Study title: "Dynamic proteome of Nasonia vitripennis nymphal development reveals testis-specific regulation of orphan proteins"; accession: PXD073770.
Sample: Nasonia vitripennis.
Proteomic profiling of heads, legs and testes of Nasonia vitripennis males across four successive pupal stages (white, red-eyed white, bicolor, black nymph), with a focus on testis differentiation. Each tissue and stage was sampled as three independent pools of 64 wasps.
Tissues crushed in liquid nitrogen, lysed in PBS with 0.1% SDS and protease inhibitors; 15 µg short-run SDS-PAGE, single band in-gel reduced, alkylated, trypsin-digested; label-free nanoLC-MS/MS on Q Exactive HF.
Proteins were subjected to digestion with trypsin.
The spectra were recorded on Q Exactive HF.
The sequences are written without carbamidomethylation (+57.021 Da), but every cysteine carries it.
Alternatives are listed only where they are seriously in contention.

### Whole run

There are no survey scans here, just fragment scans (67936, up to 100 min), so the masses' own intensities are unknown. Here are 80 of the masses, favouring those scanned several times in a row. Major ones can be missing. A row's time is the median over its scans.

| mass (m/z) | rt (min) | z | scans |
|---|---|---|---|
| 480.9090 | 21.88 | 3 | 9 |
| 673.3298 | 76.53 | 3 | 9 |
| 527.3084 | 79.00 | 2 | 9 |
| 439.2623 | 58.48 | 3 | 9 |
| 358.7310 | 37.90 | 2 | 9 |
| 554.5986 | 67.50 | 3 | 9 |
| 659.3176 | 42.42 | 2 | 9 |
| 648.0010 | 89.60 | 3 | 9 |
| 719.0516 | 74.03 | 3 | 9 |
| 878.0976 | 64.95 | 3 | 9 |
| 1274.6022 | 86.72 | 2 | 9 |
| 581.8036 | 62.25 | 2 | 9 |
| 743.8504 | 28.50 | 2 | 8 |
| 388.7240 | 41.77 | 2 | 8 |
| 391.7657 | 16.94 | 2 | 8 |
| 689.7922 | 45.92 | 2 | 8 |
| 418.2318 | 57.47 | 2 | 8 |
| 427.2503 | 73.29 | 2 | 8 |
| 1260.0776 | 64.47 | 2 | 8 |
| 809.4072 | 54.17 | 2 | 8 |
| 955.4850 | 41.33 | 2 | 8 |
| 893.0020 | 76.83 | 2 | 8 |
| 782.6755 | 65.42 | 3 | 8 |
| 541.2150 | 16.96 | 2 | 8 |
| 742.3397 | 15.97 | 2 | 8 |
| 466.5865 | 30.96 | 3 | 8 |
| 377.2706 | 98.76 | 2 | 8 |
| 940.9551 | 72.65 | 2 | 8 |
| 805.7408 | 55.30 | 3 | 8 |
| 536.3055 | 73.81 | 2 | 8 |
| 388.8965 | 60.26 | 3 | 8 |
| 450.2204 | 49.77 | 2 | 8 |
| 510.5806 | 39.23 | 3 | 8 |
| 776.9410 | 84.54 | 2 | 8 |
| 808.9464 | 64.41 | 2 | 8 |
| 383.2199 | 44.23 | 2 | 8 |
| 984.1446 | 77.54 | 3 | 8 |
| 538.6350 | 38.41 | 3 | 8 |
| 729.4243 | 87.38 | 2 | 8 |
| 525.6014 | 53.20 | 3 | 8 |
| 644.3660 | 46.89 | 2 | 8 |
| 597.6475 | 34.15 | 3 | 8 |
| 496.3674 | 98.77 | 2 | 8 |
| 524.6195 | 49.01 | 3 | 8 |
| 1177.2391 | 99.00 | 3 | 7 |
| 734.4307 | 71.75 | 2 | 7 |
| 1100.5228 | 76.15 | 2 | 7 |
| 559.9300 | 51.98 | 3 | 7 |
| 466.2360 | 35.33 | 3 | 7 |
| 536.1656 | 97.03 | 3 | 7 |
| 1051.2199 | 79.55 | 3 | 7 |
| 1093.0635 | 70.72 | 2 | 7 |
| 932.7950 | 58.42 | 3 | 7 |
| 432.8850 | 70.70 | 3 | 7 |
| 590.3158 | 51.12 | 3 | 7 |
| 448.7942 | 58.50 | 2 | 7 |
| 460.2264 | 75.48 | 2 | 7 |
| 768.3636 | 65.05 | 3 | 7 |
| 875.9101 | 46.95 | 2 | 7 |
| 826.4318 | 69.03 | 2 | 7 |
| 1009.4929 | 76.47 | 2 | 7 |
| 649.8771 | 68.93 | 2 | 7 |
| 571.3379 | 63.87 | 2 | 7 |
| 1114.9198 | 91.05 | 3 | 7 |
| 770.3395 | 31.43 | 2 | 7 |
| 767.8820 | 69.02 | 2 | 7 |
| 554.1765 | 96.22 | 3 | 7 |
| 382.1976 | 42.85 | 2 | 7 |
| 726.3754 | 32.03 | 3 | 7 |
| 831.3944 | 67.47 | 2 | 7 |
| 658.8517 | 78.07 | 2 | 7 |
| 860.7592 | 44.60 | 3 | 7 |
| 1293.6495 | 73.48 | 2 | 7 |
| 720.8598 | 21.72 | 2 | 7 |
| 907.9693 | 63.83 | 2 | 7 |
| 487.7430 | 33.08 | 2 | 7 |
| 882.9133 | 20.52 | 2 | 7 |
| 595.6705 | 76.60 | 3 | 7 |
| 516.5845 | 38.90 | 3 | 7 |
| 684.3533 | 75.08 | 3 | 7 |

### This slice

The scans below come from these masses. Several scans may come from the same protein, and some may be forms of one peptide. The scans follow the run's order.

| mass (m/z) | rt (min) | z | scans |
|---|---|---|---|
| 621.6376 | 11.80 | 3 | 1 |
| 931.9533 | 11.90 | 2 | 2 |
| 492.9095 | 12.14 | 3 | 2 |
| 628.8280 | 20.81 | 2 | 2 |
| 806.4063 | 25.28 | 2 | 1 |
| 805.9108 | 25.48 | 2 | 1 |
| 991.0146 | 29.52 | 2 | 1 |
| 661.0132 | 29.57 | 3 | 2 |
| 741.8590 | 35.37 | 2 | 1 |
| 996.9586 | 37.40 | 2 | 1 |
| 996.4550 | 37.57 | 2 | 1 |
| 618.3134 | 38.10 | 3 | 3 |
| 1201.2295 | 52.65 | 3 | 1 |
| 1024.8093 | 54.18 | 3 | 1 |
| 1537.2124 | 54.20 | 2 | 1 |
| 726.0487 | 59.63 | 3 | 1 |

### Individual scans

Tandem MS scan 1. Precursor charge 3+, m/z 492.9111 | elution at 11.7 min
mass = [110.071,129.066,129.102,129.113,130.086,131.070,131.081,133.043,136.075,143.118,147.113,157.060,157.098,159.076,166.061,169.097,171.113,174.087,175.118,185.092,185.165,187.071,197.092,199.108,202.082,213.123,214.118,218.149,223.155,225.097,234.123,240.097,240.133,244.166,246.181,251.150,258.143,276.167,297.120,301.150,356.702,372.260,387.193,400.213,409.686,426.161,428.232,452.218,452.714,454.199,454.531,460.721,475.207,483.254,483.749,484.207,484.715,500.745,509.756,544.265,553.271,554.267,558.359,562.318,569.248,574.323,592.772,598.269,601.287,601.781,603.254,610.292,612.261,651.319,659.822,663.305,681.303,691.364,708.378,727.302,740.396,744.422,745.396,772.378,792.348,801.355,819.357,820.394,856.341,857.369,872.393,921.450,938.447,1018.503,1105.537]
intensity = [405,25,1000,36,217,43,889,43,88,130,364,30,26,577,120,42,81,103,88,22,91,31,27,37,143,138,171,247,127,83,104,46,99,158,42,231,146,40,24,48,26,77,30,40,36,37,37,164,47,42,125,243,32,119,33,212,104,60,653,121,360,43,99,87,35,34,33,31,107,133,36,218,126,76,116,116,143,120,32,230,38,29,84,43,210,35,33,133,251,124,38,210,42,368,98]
Peak annotations: 147.113: y1 | 218.149: y2 | 562.318: y5 | 691.364: y6 | 921.450: y8 | 1018.503: y9 | 509.756: y9^2 | 1105.537: y10 | 553.271: y10^2 | 610.292: y11^2 | 659.822: y12^2 | 159.076: b2 | 258.143: b3 | 129.102: y1-H2O | 130.086: y1-NH3 | 452.714: y8-NH3^2 | 500.745: y9-H2O^2 | 544.265: y10-H2O^2 | 601.287: y11-H2O^2 | 601.781: y11-NH3^2 | 651.319: y12-NH3^2 | 240.133: b3-H2O | 131.081: a2 | 143.118: int. AV-CO | 157.098: int. SP-CO | 171.113: int. AV | 174.087: int. NS-CO | 185.092: int. SP | 199.108: int. PT | 202.082: int. NS | 214.118: int. VN | 301.150: int. VNS
Possible sequences:
- SAVNSPTEESKEAK (0.99)
Source protein: Uncharacterized protein (100119412, A0A7M7G403)

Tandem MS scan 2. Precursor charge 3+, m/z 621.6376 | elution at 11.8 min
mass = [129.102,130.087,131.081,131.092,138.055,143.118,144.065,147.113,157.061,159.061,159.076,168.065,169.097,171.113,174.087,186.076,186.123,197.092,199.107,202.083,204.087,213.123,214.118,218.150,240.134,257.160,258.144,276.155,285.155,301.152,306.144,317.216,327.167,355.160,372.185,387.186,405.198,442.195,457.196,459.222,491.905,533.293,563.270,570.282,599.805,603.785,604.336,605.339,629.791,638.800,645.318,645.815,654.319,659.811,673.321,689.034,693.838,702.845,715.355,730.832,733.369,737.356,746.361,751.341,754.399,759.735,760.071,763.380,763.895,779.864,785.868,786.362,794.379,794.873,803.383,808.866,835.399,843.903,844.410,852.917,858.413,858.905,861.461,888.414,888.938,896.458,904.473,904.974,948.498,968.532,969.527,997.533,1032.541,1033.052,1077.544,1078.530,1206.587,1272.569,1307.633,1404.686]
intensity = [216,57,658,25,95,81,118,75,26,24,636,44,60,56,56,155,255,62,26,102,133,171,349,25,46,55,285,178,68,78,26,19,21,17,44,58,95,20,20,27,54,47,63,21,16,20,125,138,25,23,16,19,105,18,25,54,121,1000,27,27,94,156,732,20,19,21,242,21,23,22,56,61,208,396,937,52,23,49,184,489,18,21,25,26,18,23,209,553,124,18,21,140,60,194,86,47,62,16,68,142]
Compared with scan 1, the neutral mass is about 386.18 Da heavier. The peaks in common include that scan's b2, b3 and y1. Shifted by that mass, divided by the ion's charge: scan 1's y5 to 948.498 (y8 here), y6 to 1077.544 (y9 here), y8 to 1307.633 (y11 here), y9 to 1404.686 (y12 here), y9^2 to 702.845 (y12^2 here).
Peak annotations: 147.113: y1 | 276.155: y2 | 405.198: y3 | 533.293: y4 | 733.369: y6 | 861.461: y7 | 948.498: y8 | 1077.544: y9 | 1206.587: y10 | 1307.633: y11 | 654.319: y11^2 | 1404.686: y12 | 702.845: y12^2 | 746.361: y13^2 | 803.383: y14^2 | 852.917: y15^2 | 159.076: b2 | 258.144: b3 | 372.185: b4 | 459.222: b5 | 786.362: b8 | 794.379: b15^2 | 858.905: b16^2 | 129.102: y1-H2O | 130.087: y1-NH3 | 387.186: y3-H2O | 715.355: y6-H2O | 645.318: y11-H2O^2 | 693.838: y12-H2O^2 | 737.356: y13-H2O^2 | 794.873: y14-NH3^2 | 844.410: y15-NH3^2 | 240.134: b3-H2O | 355.160: b4-NH3 | 442.195: b5-NH3 | 785.868: b15-NH3^2 | 131.081: a2 | 143.118: int. AV-CO | 171.113: int. AV | 174.087: int. NS-CO | 186.123: int. VN-CO | 199.107: int. PT | 202.083: int. NS | 214.118: int. VN | 285.155: int. AVN | 301.152: int. VNS | 457.196: int. PTEE | 645.815: y11-H2O^2 iso1
Possible sequences:
- SAVNSPTEESKEAKEEK (0.99)
Source protein: Uncharacterized protein (100119412, A0A7M7G403)

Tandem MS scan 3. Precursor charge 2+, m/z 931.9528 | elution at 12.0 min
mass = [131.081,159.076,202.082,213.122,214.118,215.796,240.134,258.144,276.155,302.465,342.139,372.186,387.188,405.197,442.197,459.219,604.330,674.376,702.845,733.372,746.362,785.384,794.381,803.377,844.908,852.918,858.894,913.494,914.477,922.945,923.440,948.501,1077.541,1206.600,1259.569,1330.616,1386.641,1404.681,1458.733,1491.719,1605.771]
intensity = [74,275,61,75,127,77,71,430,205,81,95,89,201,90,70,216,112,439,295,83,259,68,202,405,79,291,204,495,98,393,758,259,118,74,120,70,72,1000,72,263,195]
Same neutral mass as scan 2, at another charge and at about the same time. The peaks in common include scan 2's y6, y8, y9, y12, y12^2, y13^2, y14^2 and y15^2.
Peak annotations: 276.155: y2 | 405.197: y3 | 604.330: y5 | 733.372: y6 | 948.501: y8 | 1077.541: y9 | 1404.681: y12 | 702.845: y12^2 | 1491.719: y13 | 746.362: y13^2 | 1605.771: y14 | 803.377: y14^2 | 852.918: y15^2 | 159.076: b2 | 258.144: b3 | 372.186: b4 | 459.219: b5 | 1259.569: b12 | 1330.616: b13 | 794.381: b15^2 | 858.894: b16^2 | 387.188: y3-H2O | 240.134: b3-H2O | 442.197: b5-NH3 | 131.081: a2 | 922.945: precursor-H2O^2 | 923.440: precursor-NH3^2 | 202.082: int. NS | 214.118: int. VN
Possible sequences:
- SAVNSPTEESKEAKEEK (0.99)
Source protein: Uncharacterized protein (100119412, A0A7M7G403)

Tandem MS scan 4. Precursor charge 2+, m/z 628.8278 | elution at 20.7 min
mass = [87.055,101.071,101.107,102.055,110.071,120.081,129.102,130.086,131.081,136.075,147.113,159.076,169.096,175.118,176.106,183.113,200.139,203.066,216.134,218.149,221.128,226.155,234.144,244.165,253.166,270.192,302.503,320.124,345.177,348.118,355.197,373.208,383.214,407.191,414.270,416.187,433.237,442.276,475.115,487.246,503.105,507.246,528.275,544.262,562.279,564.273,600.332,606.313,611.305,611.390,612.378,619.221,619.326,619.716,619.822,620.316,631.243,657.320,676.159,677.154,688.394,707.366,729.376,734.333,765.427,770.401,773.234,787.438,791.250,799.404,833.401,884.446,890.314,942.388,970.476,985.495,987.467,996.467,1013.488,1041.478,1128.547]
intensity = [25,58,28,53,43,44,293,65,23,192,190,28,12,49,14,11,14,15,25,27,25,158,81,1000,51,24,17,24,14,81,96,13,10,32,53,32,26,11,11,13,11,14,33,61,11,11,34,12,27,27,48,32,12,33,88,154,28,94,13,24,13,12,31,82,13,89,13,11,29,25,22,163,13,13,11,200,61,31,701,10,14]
Peak annotations: 147.113: y1 | 244.165: y2 | 373.208: y3 | 487.246: y4 | 600.332: y5 | 729.376: y6 | 987.467: y8 | 270.192: b2 | 528.275: b4 | 657.320: b5 | 770.401: b6 | 884.446: b7 | 1013.488: b8 | 507.246: b8^2 | 129.102: y1-H2O | 130.086: y1-NH3 | 226.155: y2-H2O | 355.197: y3-H2O | 253.166: b2-NH3 | 996.467: b8-NH3 | 985.495: a8 | 619.822: precursor-H2O^2 | 620.316: precursor-NH3^2 | 87.055: N immonium | 101.107: K immonium | 102.055: E immonium
Possible sequences:
- LREEELNEPK (0.99)
Source protein: Uncharacterized protein (100119412, A0A7M7G403)

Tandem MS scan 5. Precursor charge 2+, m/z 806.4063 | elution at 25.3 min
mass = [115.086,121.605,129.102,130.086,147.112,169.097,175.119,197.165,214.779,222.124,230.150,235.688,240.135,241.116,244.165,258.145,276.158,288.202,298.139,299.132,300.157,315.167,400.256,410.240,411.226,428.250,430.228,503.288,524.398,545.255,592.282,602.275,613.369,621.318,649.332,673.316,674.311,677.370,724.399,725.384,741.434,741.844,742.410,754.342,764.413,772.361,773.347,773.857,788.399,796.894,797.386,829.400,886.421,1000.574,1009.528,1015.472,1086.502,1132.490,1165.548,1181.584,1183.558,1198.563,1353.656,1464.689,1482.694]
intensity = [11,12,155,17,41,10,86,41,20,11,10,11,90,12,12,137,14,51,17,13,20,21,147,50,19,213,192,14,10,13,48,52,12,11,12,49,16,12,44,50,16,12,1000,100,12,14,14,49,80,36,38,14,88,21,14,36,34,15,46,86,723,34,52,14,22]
Peak annotations: 147.112: y1 | 276.158: y2 | 430.228: y4 | 545.255: y5 | 602.275: y6 | 673.316: y7 | 829.400: y9 | 886.421: y10 | 1015.472: y11 | 1086.502: y12 | 1183.558: y13 | 592.282: y13^2 | 1353.656: y15 | 1482.694: y16 | 741.844: y16^2 | 258.145: b2 | 315.167: b3 | 428.250: b4 | 725.384: b7 | 1009.528: b11 | 1181.584: b13 | 1464.689: b16 | 129.102: y1-H2O | 130.086: y1-NH3 | 1165.548: y13-H2O | 240.135: b2-H2O | 241.116: b2-NH3 | 298.139: b3-NH3 | 410.240: b4-H2O | 411.226: b4-NH3 | 230.150: a2 | 400.256: a4 | 796.894: precursor-H2O^2 | 797.386: precursor-NH3^2 | 169.097: int. PA | 300.157: int. EGI
Possible sequences:
- KEGIPAEGGVAGDGPEK with an M+1 precursor (0.99)
Source protein: Uncharacterized protein (100119412, A0A7M7G403)

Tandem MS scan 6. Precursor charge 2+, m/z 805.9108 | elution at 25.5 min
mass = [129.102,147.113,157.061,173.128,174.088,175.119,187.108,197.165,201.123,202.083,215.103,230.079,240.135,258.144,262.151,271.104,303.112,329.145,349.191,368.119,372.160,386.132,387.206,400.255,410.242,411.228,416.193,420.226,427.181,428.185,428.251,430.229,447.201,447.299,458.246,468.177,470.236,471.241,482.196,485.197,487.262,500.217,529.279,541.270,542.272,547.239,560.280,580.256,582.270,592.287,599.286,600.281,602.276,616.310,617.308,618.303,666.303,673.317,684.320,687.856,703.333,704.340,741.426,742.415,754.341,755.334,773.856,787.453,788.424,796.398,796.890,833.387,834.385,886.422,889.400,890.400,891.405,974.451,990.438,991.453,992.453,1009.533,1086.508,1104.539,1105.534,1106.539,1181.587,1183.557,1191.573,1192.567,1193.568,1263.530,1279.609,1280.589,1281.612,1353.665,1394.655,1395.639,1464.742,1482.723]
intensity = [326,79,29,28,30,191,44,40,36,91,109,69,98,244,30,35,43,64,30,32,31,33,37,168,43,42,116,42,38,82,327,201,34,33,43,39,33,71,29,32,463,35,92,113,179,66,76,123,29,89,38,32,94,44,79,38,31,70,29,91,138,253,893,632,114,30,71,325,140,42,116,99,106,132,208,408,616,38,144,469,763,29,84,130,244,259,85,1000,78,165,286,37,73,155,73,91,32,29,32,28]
Peak annotations: 147.113: y1 | 430.229: y4 | 602.276: y6 | 673.317: y7 | 886.422: y10 | 1086.508: y12 | 1183.557: y13 | 592.287: y13^2 | 1353.665: y15 | 1482.723: y16 | 258.144: b2 | 428.251: b4 | 1009.533: b11 | 1181.587: b13 | 129.102: y1-H2O | 1279.609: y14-NH3 | 240.135: b2-H2O | 410.242: b4-H2O | 411.228: b4-NH3 | 400.255: a4 | 796.890: precursor-H2O^2 | 230.079: int. GDG
Possible sequences:
- KEGIPAEGGVAGDGPEK (0.90)
Source protein: Uncharacterized protein (100119412, A0A7M7G403)

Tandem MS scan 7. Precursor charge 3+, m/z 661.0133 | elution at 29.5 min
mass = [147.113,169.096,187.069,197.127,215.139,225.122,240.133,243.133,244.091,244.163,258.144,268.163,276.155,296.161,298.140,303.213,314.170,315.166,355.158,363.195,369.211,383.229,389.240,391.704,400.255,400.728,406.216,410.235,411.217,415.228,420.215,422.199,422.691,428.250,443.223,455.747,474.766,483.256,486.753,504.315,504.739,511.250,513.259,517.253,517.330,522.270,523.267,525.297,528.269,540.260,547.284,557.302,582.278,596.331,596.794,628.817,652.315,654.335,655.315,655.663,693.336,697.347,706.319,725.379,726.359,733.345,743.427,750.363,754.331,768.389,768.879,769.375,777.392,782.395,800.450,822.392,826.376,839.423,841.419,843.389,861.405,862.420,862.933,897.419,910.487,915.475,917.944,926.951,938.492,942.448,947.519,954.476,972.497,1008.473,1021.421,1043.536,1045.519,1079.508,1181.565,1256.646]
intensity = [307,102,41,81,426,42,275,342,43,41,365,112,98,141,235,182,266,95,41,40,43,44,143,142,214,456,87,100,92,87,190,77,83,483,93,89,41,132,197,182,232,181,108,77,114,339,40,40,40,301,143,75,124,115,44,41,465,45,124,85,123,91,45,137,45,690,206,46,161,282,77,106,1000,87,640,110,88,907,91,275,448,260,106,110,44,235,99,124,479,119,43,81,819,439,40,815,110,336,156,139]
Against scan 6, the neutral mass is about 370.21 Da heavier. The peaks in common include that scan's b2, b4, b13 and y1. Moved by the same mass, divided by the ion's charge: that scan's y4 to 800.450 (y7 here), y6 to 972.497 (y9 here), y7 to 1043.536 (y10 here), y10 to 1256.646 (y13 here), y13^2 to 777.392 (y16^2 here).
Peak annotations: 147.113: y1 | 276.155: y2 | 389.240: y3 | 517.330: y4 | 743.427: y6 | 800.450: y7 | 400.728: y7^2 | 915.475: y8 | 972.497: y9 | 486.753: y9^2 | 1043.536: y10 | 522.270: y10^2 | 1256.646: y13 | 777.392: y16^2 | 258.144: b2 | 315.166: b3 | 428.250: b4 | 525.297: b5 | 596.331: b6 | 725.379: b7 | 363.195: b7^2 | 782.395: b8 | 391.704: b8^2 | 839.423: b9 | 420.215: b9^2 | 938.492: b10 | 1181.565: b13 | 954.476: y9-H2O | 513.259: y10-H2O^2 | 768.389: y16-H2O^2 | 768.879: y16-NH3^2 | 240.133: b2-H2O | 298.140: b3-NH3 | 410.235: b4-H2O | 411.217: b4-NH3 | 822.392: b9-NH3 | 400.255: a4 | 169.096: int. PA | 187.069: int. EG | 244.091: int. EGG | 268.163: int. GIP | 355.158: int. PAEG | 511.250: int. PAEGGV | 769.375: y16-NH3^2 iso1
Possible sequences:
- KEGIPAEGGVAGDGPEKIEK (0.99)
Source protein: Uncharacterized protein (100119412, A0A7M7G403)
Probably co-isolated: ELAFQADEDRK (2+, m/z 661.32): 243.133: b2 | 303.213: y2 | 314.170: b3 | 547.284: y4 | 733.345: y6 | 861.405: y7 | 1008.473: y8 | 1079.508: y9

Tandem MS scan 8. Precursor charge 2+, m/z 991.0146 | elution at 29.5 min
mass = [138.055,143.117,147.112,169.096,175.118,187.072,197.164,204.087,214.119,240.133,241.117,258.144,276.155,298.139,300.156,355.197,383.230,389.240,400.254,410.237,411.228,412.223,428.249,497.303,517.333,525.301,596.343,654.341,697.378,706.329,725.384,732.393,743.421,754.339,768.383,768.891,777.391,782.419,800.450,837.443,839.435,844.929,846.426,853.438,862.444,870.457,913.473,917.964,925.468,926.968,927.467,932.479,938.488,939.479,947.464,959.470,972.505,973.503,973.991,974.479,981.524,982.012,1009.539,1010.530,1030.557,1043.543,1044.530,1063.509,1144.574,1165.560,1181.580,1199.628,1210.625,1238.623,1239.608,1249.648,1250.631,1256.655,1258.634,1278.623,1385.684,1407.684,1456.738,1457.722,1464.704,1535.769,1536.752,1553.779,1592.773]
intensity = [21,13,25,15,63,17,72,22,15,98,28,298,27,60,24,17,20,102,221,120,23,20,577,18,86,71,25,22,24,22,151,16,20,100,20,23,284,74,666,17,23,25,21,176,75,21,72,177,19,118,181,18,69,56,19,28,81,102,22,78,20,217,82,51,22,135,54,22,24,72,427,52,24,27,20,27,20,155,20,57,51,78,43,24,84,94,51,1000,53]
The same neutral mass as scan 7, at another charge and at about the same time. Recurring here: scan 7's y3, y4, y6, y7, y9, y10, y13 and y16^2.
Peak annotations: 147.112: y1 | 276.155: y2 | 389.240: y3 | 517.333: y4 | 743.421: y6 | 800.450: y7 | 972.505: y9 | 1043.543: y10 | 1199.628: y12 | 1256.655: y13 | 1385.684: y14 | 1456.738: y15 | 1553.779: y16 | 777.391: y16^2 | 862.444: y18^2 | 926.968: y19^2 | 258.144: b2 | 428.249: b4 | 525.301: b5 | 596.343: b6 | 725.384: b7 | 782.419: b8 | 839.435: b9 | 938.488: b10 | 1009.539: b11 | 1181.580: b13 | 1238.623: b14 | 1464.704: b16 | 1592.773: b17 | 853.438: b18^2 | 917.964: b19^2 | 1239.608: y13-NH3 | 1535.769: y16-H2O | 1536.752: y16-NH3 | 768.383: y16-H2O^2 | 768.891: y16-NH3^2 | 240.133: b2-H2O | 241.117: b2-NH3 | 298.139: b3-NH3 | 410.237: b4-H2O | 411.228: b4-NH3 | 844.929: b18-NH3^2 | 400.254: a4 | 982.012: precursor-H2O^2 | 169.096: int. PA | 187.072: int. EG | 214.119: int. GGV | 300.156: int. EGI | 355.197: int. PEK | 927.467: y19^2 iso1
Possible sequences:
- KEGIPAEGGVAGDGPEKIEK (0.99)
Source protein: Uncharacterized protein (100119412, A0A7M7G403)

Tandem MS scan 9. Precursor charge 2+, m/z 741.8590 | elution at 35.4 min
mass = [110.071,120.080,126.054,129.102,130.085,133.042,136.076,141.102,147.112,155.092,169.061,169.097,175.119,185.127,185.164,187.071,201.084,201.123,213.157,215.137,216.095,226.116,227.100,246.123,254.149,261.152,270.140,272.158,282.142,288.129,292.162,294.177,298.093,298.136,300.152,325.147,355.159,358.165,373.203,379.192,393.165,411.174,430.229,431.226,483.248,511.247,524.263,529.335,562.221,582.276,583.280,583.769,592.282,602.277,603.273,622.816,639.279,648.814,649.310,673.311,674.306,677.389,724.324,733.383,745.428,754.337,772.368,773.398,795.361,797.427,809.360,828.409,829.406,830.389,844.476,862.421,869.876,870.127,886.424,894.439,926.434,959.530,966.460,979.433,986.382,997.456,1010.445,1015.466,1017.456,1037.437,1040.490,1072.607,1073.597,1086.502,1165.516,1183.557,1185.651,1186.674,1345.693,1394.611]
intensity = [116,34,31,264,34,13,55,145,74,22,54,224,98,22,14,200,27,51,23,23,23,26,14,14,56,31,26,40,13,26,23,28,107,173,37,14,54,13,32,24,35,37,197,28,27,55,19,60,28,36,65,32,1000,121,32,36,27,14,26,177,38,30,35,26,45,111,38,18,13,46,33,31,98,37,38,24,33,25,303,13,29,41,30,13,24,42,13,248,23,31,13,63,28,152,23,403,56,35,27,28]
Relative to scan 6, this peptide measures about 128.10 Da lighter. Shared peaks include that scan's y1, y4, y6, y7, y10, y12, y13 and y13^2. Moved by the same mass: that scan's b4 to 300.152 (b3 here).
Peak annotations: 147.112: y1 | 373.203: y3 | 430.229: y4 | 602.277: y6 | 673.311: y7 | 829.406: y9 | 886.424: y10 | 1015.466: y11 | 1086.502: y12 | 1183.557: y13 | 592.282: y13^2 | 187.071: b2 | 300.152: b3 | 129.102: y1-H2O | 130.085: y1-NH3 | 997.456: y11-H2O | 583.280: y13-H2O^2 | 583.769: y13-NH3^2 | 169.061: b2-H2O | 282.142: b3-H2O | 272.158: a3 | 141.102: int. PA-CO | 169.097: int. PA | 201.084: int. AE | 227.100: int. PE | 355.159: int. PAEG | 511.247: int. PAEGGV
Possible sequences:
- EGIPAEGGVAGDGPEK (0.99)
Source protein: Uncharacterized protein (100119412, A0A7M7G403)

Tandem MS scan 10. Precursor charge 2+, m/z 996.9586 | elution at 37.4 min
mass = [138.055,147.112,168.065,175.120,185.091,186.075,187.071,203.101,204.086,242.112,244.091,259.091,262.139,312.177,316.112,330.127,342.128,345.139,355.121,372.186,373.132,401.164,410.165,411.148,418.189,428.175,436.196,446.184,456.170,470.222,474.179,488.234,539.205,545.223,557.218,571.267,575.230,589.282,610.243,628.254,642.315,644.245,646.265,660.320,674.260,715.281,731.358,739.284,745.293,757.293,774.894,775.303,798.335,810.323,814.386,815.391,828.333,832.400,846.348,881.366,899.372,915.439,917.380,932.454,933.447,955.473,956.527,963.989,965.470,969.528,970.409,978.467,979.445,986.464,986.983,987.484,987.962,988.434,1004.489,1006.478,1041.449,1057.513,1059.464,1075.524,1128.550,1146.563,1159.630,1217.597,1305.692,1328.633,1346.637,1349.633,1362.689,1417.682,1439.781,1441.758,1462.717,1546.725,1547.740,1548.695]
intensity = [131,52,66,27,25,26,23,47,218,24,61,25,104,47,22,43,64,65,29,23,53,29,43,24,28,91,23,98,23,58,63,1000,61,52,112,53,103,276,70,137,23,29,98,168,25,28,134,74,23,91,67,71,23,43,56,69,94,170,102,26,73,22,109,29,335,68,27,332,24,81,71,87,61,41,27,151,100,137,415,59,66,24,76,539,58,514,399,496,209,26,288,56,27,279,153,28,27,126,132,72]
Peak annotations: 147.112: y1 | 262.139: y2 | 488.234: y4 | 589.282: y5 | 660.320: y6 | 731.358: y7 | 832.400: y8 | 933.447: y9 | 1004.489: y10 | 1075.524: y11 | 1146.563: y12 | 1217.597: y13 | 1346.637: y14 | 1417.682: y15 | 1546.725: y16 | 203.101: b2 | 446.184: b5 | 575.230: b6 | 646.265: b7 | 775.303: b8 | 846.348: b9 | 917.380: b10 | 988.434: b11 | 1059.464: b12 | 470.222: y4-H2O | 571.267: y5-H2O | 642.315: y6-H2O | 814.386: y8-H2O | 915.439: y9-H2O | 986.464: y10-H2O | 1057.513: y11-H2O | 1128.550: y12-H2O | 1328.633: y14-H2O | 185.091: b2-H2O | 242.112: b3-H2O | 428.175: b5-H2O | 557.218: b6-H2O | 628.254: b7-H2O | 757.293: b8-H2O | 828.333: b9-H2O | 899.372: b10-H2O | 970.409: b11-H2O | 1041.449: b12-H2O | 418.189: a5 | 187.071: int. GE | 244.091: int. GGE | 259.091: int. EE | 316.112: int. GEE | 330.127: int. EEA | 342.128: int. PED | 345.139: int. TGGE | 373.132: int. GGEE | 401.164: int. EAEA | 815.391: y8-H2O iso1 | 1547.740: y16 iso1
Possible sequences:
- TTGGEEAEAAAATTAATPEDK with an M+1 precursor (0.99)
Source protein: a variant or close relative of Uncharacterized protein (100119412, A0A7M7G403)

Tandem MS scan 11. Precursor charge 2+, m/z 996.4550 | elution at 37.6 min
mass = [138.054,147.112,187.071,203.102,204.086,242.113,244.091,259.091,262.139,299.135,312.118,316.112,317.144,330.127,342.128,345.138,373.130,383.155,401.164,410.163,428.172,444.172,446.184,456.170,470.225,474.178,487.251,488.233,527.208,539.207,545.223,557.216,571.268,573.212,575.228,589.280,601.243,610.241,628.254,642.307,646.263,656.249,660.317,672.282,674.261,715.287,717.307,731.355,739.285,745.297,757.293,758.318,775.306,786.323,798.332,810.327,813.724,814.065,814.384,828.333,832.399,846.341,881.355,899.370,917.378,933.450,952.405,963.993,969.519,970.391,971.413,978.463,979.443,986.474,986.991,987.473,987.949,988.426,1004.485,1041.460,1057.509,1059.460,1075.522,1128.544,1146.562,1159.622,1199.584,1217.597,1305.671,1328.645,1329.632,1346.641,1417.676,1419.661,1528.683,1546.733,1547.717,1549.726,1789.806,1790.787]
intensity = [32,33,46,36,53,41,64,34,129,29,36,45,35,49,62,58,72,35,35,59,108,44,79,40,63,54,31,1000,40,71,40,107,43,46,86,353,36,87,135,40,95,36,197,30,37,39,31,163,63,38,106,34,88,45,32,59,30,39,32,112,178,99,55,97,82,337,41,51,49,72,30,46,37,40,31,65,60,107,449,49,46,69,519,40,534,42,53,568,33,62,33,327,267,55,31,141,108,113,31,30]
Peak annotations: 147.112: y1 | 262.139: y2 | 488.233: y4 | 589.280: y5 | 660.317: y6 | 731.355: y7 | 832.399: y8 | 933.450: y9 | 1004.485: y10 | 1075.522: y11 | 1146.562: y12 | 1217.597: y13 | 1346.641: y14 | 1417.676: y15 | 1789.806: y19 | 203.102: b2 | 317.144: b4 | 446.184: b5 | 575.228: b6 | 646.263: b7 | 775.306: b8 | 846.341: b9 | 917.378: b10 | 988.426: b11 | 1059.460: b12 | 470.225: y4-H2O | 571.268: y5-H2O | 642.307: y6-H2O | 814.384: y8-H2O | 986.474: y10-H2O | 1057.509: y11-H2O | 1128.544: y12-H2O | 1199.584: y13-H2O | 242.113: b3-H2O | 299.135: b4-H2O | 428.172: b5-H2O | 557.216: b6-H2O | 628.254: b7-H2O | 757.293: b8-H2O | 828.333: b9-H2O | 899.370: b10-H2O | 187.071: int. GE | 244.091: int. GGE | 259.091: int. EE | 312.118: int. EEA-H2O | 316.112: int. GEE | 330.127: int. EEA | 342.128: int. PED | 345.138: int. TGGE | 401.164: int. EAEA
Possible sequences:
- TTGGEEAEAAAATTAATPEDK (0.99)
Source protein: a variant or close relative of Uncharacterized protein (100119412, A0A7M7G403)

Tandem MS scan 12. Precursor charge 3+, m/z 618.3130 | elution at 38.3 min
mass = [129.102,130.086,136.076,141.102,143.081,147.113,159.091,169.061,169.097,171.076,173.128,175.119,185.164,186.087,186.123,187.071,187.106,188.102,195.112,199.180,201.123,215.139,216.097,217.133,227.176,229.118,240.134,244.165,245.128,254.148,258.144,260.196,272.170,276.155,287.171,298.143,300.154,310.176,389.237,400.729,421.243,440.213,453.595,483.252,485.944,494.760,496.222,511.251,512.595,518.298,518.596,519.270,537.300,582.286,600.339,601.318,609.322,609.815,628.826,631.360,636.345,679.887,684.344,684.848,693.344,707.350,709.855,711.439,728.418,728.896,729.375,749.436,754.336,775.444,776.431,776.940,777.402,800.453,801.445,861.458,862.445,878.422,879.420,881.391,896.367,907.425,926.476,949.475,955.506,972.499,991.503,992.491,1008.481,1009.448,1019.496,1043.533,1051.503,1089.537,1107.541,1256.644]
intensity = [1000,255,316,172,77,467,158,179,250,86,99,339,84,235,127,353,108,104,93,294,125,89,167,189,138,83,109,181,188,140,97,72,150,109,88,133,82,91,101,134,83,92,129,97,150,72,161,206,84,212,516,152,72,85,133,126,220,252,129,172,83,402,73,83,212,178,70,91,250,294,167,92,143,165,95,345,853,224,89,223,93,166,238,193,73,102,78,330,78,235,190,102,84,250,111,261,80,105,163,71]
Compared with scan 8, the neutral mass is about 128.10 Da lighter. Shared peaks include scan 8's y1, y2, y3, y7, y9, y10, y13 and y18^2. Shifted by that mass: that scan's b4 to 300.154 (b3 here).
Peak annotations: 147.113: y1 | 276.155: y2 | 389.237: y3 | 800.453: y7 | 400.729: y7^2 | 972.499: y9 | 1043.533: y10 | 1256.644: y13 | 628.826: y13^2 | 693.344: y14^2 | 518.596: y16^3 | 862.445: y18^2 | 187.071: b2 | 300.154: b3 | 129.102: y1-H2O | 130.086: y1-NH3 | 258.144: y2-H2O | 684.344: y14-H2O^2 | 169.061: b2-H2O | 511.251: int. PAEGGV | 684.848: y14-H2O^2 iso1
Possible sequences:
- EGIPAEGGVAGDGPEKIEK (0.99)
Source protein: Uncharacterized protein (100119412, A0A7M7G403)

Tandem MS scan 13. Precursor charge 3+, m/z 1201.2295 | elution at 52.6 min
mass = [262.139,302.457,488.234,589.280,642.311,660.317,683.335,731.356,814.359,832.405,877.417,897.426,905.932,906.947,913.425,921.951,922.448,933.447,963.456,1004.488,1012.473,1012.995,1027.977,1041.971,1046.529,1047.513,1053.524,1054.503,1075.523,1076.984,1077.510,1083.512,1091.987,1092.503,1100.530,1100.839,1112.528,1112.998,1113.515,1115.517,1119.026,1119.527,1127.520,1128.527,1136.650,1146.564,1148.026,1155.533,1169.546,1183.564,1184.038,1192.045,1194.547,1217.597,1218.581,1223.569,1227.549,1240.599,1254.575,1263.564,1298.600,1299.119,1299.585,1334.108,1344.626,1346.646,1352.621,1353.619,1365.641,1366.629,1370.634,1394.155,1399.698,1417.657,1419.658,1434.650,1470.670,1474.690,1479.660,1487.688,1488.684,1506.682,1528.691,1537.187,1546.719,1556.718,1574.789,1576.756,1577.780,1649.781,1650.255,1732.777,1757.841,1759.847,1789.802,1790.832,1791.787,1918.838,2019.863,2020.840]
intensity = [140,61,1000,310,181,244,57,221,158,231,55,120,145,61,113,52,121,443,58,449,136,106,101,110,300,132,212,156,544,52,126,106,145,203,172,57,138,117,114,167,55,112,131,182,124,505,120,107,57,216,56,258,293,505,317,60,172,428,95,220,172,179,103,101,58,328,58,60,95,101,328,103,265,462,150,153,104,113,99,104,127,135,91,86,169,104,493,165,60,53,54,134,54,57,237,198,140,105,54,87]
Peak annotations: 262.139: y2 | 488.234: y4 | 589.280: y5 | 660.317: y6 | 731.356: y7 | 832.405: y8 | 933.447: y9 | 1004.488: y10 | 1075.523: y11 | 1146.564: y12 | 1217.597: y13 | 1346.646: y14 | 1417.657: y15 | 1546.719: y16 | 1732.777: y18 | 1789.802: y19 | 1918.838: y20 | 2019.863: y21 | 1115.517: y23^2 | 1479.660: y30^2 | 1537.187: y31^2 | 1649.781: y33^2 | 642.311: b6 | 814.359: b8 | 913.425: b9 | 1370.634: b13 | 905.932: b17^2 | 1091.987: b21^2 | 1127.520: b22^2 | 1192.045: b23^2 | 1227.549: b24^2 | 1298.600: b26^2 | 1334.108: b27^2 | 1470.670: b30^2 | 1556.718: b32^2 | 1528.691: y16-H2O | 1299.585: y26-H2O^2 | 1223.569: b12-H2O | 1352.621: b13-H2O | 1353.619: b13-NH3 | 897.426: b17-NH3^2 | 1119.026: b22-NH3^2 | 1254.575: b25-NH3^2 | 1194.547: precursor-H2O^3 | 1119.527: b22-NH3^2 iso1
Possible sequences:
- EATPKN(+0.98)GDVAKEEPLTEGGEEAEAAAATTAATPEDK with an M+2 precursor (0.90)
Source protein: Uncharacterized protein (100119412, A0A7M7G403)

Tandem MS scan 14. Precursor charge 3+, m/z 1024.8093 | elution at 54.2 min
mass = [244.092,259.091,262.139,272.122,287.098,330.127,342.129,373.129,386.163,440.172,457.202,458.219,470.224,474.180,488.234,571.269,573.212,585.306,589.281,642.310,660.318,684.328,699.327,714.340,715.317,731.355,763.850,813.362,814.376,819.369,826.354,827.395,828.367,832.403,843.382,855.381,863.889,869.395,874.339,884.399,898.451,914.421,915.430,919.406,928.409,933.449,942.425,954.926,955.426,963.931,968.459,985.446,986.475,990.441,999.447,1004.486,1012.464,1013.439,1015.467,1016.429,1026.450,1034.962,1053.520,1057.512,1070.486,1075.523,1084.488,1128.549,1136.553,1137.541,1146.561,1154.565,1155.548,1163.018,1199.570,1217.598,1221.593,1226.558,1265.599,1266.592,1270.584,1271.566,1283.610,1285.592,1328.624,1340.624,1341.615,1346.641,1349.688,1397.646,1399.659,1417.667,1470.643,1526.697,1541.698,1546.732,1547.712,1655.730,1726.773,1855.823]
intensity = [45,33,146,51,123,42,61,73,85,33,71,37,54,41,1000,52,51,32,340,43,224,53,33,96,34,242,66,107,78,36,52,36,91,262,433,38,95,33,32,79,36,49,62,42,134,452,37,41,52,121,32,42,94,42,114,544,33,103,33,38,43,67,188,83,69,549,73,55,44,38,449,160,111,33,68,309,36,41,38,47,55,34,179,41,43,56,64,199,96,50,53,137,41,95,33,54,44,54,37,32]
Peak annotations: 262.139: y2 | 488.234: y4 | 589.281: y5 | 660.318: y6 | 731.355: y7 | 832.403: y8 | 933.449: y9 | 1004.486: y10 | 1075.523: y11 | 1146.561: y12 | 1217.598: y13 | 1346.641: y14 | 1417.667: y15 | 1546.732: y16 | 287.098: b3 | 386.163: b4 | 457.202: b5 | 714.340: b7 | 843.382: b8 | 1053.520: b10 | 1154.565: b11 | 1283.610: b12 | 642.310: b12^2 | 1340.624: b13 | 1397.646: b14 | 699.327: b14^2 | 1526.697: b15 | 763.850: b15^2 | 1655.730: b16 | 828.367: b16^2 | 1726.773: b17 | 863.889: b17^2 | 1855.823: b18 | 928.409: b18^2 | 963.931: b19^2 | 999.447: b20^2 | 1034.962: b21^2 | 1070.486: b22^2 | 1341.615: b28^2 | 470.224: y4-H2O | 571.269: y5-H2O | 458.219: y9-H2O^2 | 986.475: y10-H2O | 1057.512: y11-H2O | 1128.549: y12-H2O | 1328.624: y14-H2O | 1399.659: y15-H2O | 440.172: b5-NH3 | 826.354: b8-NH3 | 1136.553: b11-H2O | 1137.541: b11-NH3 | 1265.599: b12-H2O | 1266.592: b12-NH3 | 819.369: b16-H2O^2 | 855.381: b17-NH3^2 | 919.406: b18-H2O^2 | 954.926: b19-H2O^2 | 990.441: b20-H2O^2 | 1026.450: b21-NH3^2 | 1163.018: b24-NH3^2 | 244.092: int. EGG | 259.091: int. EE | 272.122: int. GDV | 330.127: int. EEA | 342.129: int. PED | 955.426: b19-H2O^2 iso1
Possible sequences:
- NGDVAKEEPLTEGGEEAEAAAATTAATPEDK (0.99)
Source protein: Uncharacterized protein (100119412, A0A7M7G403)

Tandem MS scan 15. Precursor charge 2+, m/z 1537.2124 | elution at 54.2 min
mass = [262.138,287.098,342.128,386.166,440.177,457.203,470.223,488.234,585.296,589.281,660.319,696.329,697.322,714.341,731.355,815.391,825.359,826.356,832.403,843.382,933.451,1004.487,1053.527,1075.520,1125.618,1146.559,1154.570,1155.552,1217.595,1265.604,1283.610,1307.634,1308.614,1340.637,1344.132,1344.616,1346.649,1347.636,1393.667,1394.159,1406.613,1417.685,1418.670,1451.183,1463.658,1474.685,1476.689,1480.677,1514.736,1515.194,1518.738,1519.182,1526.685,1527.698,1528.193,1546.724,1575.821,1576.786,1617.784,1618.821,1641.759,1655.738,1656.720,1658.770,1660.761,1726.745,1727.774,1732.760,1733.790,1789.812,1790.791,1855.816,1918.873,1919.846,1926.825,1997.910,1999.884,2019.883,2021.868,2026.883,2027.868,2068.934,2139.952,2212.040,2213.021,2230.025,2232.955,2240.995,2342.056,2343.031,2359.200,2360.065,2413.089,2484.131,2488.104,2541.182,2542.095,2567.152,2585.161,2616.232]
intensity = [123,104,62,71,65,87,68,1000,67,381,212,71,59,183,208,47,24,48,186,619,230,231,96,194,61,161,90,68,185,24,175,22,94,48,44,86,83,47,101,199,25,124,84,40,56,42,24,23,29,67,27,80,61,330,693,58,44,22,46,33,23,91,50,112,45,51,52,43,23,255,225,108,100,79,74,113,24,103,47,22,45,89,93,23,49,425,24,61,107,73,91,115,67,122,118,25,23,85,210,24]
Peak annotations: 262.138: y2 | 488.234: y4 | 589.281: y5 | 660.319: y6 | 731.355: y7 | 832.403: y8 | 933.451: y9 | 1004.487: y10 | 1075.520: y11 | 1146.559: y12 | 1217.595: y13 | 1346.649: y14 | 1417.685: y15 | 1546.724: y16 | 1732.760: y18 | 1789.812: y19 | 1918.873: y20 | 2019.883: y21 | 2230.025: y23 | 2488.104: y25 | 2616.232: y26 | 1308.614: y26^2 | 1344.132: y27^2 | 1393.667: y28^2 | 1451.183: y29^2 | 287.098: b3 | 386.166: b4 | 457.203: b5 | 585.296: b6 | 714.341: b7 | 843.382: b8 | 1053.527: b10 | 1154.570: b11 | 1283.610: b12 | 1340.637: b13 | 1526.685: b15 | 1655.738: b16 | 1726.745: b17 | 1855.816: b18 | 1926.825: b19 | 1997.910: b20 | 2068.934: b21 | 2139.952: b22 | 2240.995: b23 | 2342.056: b24 | 2413.089: b25 | 2484.131: b26 | 2585.161: b27 | 1463.658: b30^2 | 470.223: y4-H2O | 815.391: y8-NH3 | 2212.040: y23-H2O | 2213.021: y23-NH3 | 440.177: b5-NH3 | 696.329: b7-H2O | 697.322: b7-NH3 | 825.359: b8-H2O | 826.356: b8-NH3 | 1265.604: b12-H2O | 2567.152: b27-H2O | 1527.698: precursor-H2O^2 | 1528.193: precursor-NH3^2 | 342.128: int. PED | 1394.159: y28^2 iso1
Possible sequences:
- NGDVAKEEPLTEGGEEAEAAAATTAATPEDK with an M+1 precursor (0.99)
Source protein: Uncharacterized protein (100119412, A0A7M7G403)

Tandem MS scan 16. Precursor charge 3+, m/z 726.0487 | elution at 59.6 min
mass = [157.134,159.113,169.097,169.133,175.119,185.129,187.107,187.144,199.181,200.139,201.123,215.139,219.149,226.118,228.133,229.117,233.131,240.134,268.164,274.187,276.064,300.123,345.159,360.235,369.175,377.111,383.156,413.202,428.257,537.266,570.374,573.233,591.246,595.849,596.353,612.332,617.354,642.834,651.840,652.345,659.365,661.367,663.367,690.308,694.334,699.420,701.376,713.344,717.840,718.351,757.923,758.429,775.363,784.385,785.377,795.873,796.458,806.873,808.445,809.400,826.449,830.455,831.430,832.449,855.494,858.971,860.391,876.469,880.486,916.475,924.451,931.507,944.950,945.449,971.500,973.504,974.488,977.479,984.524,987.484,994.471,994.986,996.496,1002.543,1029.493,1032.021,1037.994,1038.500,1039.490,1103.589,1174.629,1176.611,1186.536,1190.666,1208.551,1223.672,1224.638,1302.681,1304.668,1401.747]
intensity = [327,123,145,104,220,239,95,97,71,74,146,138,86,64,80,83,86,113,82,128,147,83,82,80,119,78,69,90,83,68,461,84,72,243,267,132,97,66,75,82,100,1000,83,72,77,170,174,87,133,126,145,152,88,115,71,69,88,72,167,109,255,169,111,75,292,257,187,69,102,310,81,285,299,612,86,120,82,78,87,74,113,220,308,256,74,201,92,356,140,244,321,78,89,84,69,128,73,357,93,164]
Peak annotations: 659.365: y7 | 758.429: y8 | 855.494: y9 | 428.257: y9^2 | 984.524: y10 | 1223.672: y13 | 612.332: y13^2 | 713.344: b8 | 784.385: b9 | 383.156: b4-H2O
Possible sequences:
- EEAAAVAAAPAPAAEPVAAAVAEK with an M+1 precursor (0.55)
Source protein: Uncharacterized protein (100119412, A0A7M7G403), if the peptide is right

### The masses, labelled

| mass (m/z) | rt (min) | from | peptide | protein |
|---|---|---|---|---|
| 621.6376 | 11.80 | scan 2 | SAVNSPTEESKEAKEEK | Uncharacterized protein (A0A7M7G403) |
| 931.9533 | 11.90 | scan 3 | SAVNSPTEESKEAKEEK | Uncharacterized protein (A0A7M7G403) |
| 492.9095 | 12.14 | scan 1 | SAVNSPTEESKEAK | Uncharacterized protein (A0A7M7G403) |
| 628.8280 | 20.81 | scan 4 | LREEELNEPK | Uncharacterized protein (A0A7M7G403) |
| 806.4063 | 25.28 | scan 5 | KEGIPAEGGVAGDGPEK with an M+1 precursor | Uncharacterized protein (A0A7M7G403) |
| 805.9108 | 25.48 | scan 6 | KEGIPAEGGVAGDGPEK | Uncharacterized protein (A0A7M7G403) |
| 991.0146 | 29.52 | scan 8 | KEGIPAEGGVAGDGPEKIEK | Uncharacterized protein (A0A7M7G403) |
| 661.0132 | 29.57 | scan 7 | KEGIPAEGGVAGDGPEKIEK | Uncharacterized protein (A0A7M7G403) |
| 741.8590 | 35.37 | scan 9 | EGIPAEGGVAGDGPEK | Uncharacterized protein (A0A7M7G403) |
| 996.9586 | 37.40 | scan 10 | TTGGEEAEAAAATTAATPEDK with an M+1 precursor | a variant or close relative of Uncharacterized protein (A0A7M7G403) |
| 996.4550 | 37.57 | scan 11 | TTGGEEAEAAAATTAATPEDK | a variant or close relative of Uncharacterized protein (A0A7M7G403) |
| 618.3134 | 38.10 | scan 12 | EGIPAEGGVAGDGPEKIEK | Uncharacterized protein (A0A7M7G403) |
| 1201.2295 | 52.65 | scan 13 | EATPKN(+0.98)GDVAKEEPLTEGGEEAEAAAATTAATPEDK with an M+2 precursor | Uncharacterized protein (A0A7M7G403) |
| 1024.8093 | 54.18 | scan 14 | NGDVAKEEPLTEGGEEAEAAAATTAATPEDK | Uncharacterized protein (A0A7M7G403) |
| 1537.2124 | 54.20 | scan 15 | NGDVAKEEPLTEGGEEAEAAAATTAATPEDK with an M+1 precursor | Uncharacterized protein (A0A7M7G403) |
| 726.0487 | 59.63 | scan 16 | EEAAAVAAAPAPAAEPVAAAVAEK with an M+1 precursor (uncertain) | Uncharacterized protein (A0A7M7G403), if the peptide is right |

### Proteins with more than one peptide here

- Scans 1, 2, 3, 4, 5, 6, 7, 8, 9, 10, 11, 12, 13, 14 and 15: 10 peptides of Uncharacterized protein (100119412, A0A7M7G403) or of its close relatives. Scan 16 may belong here too.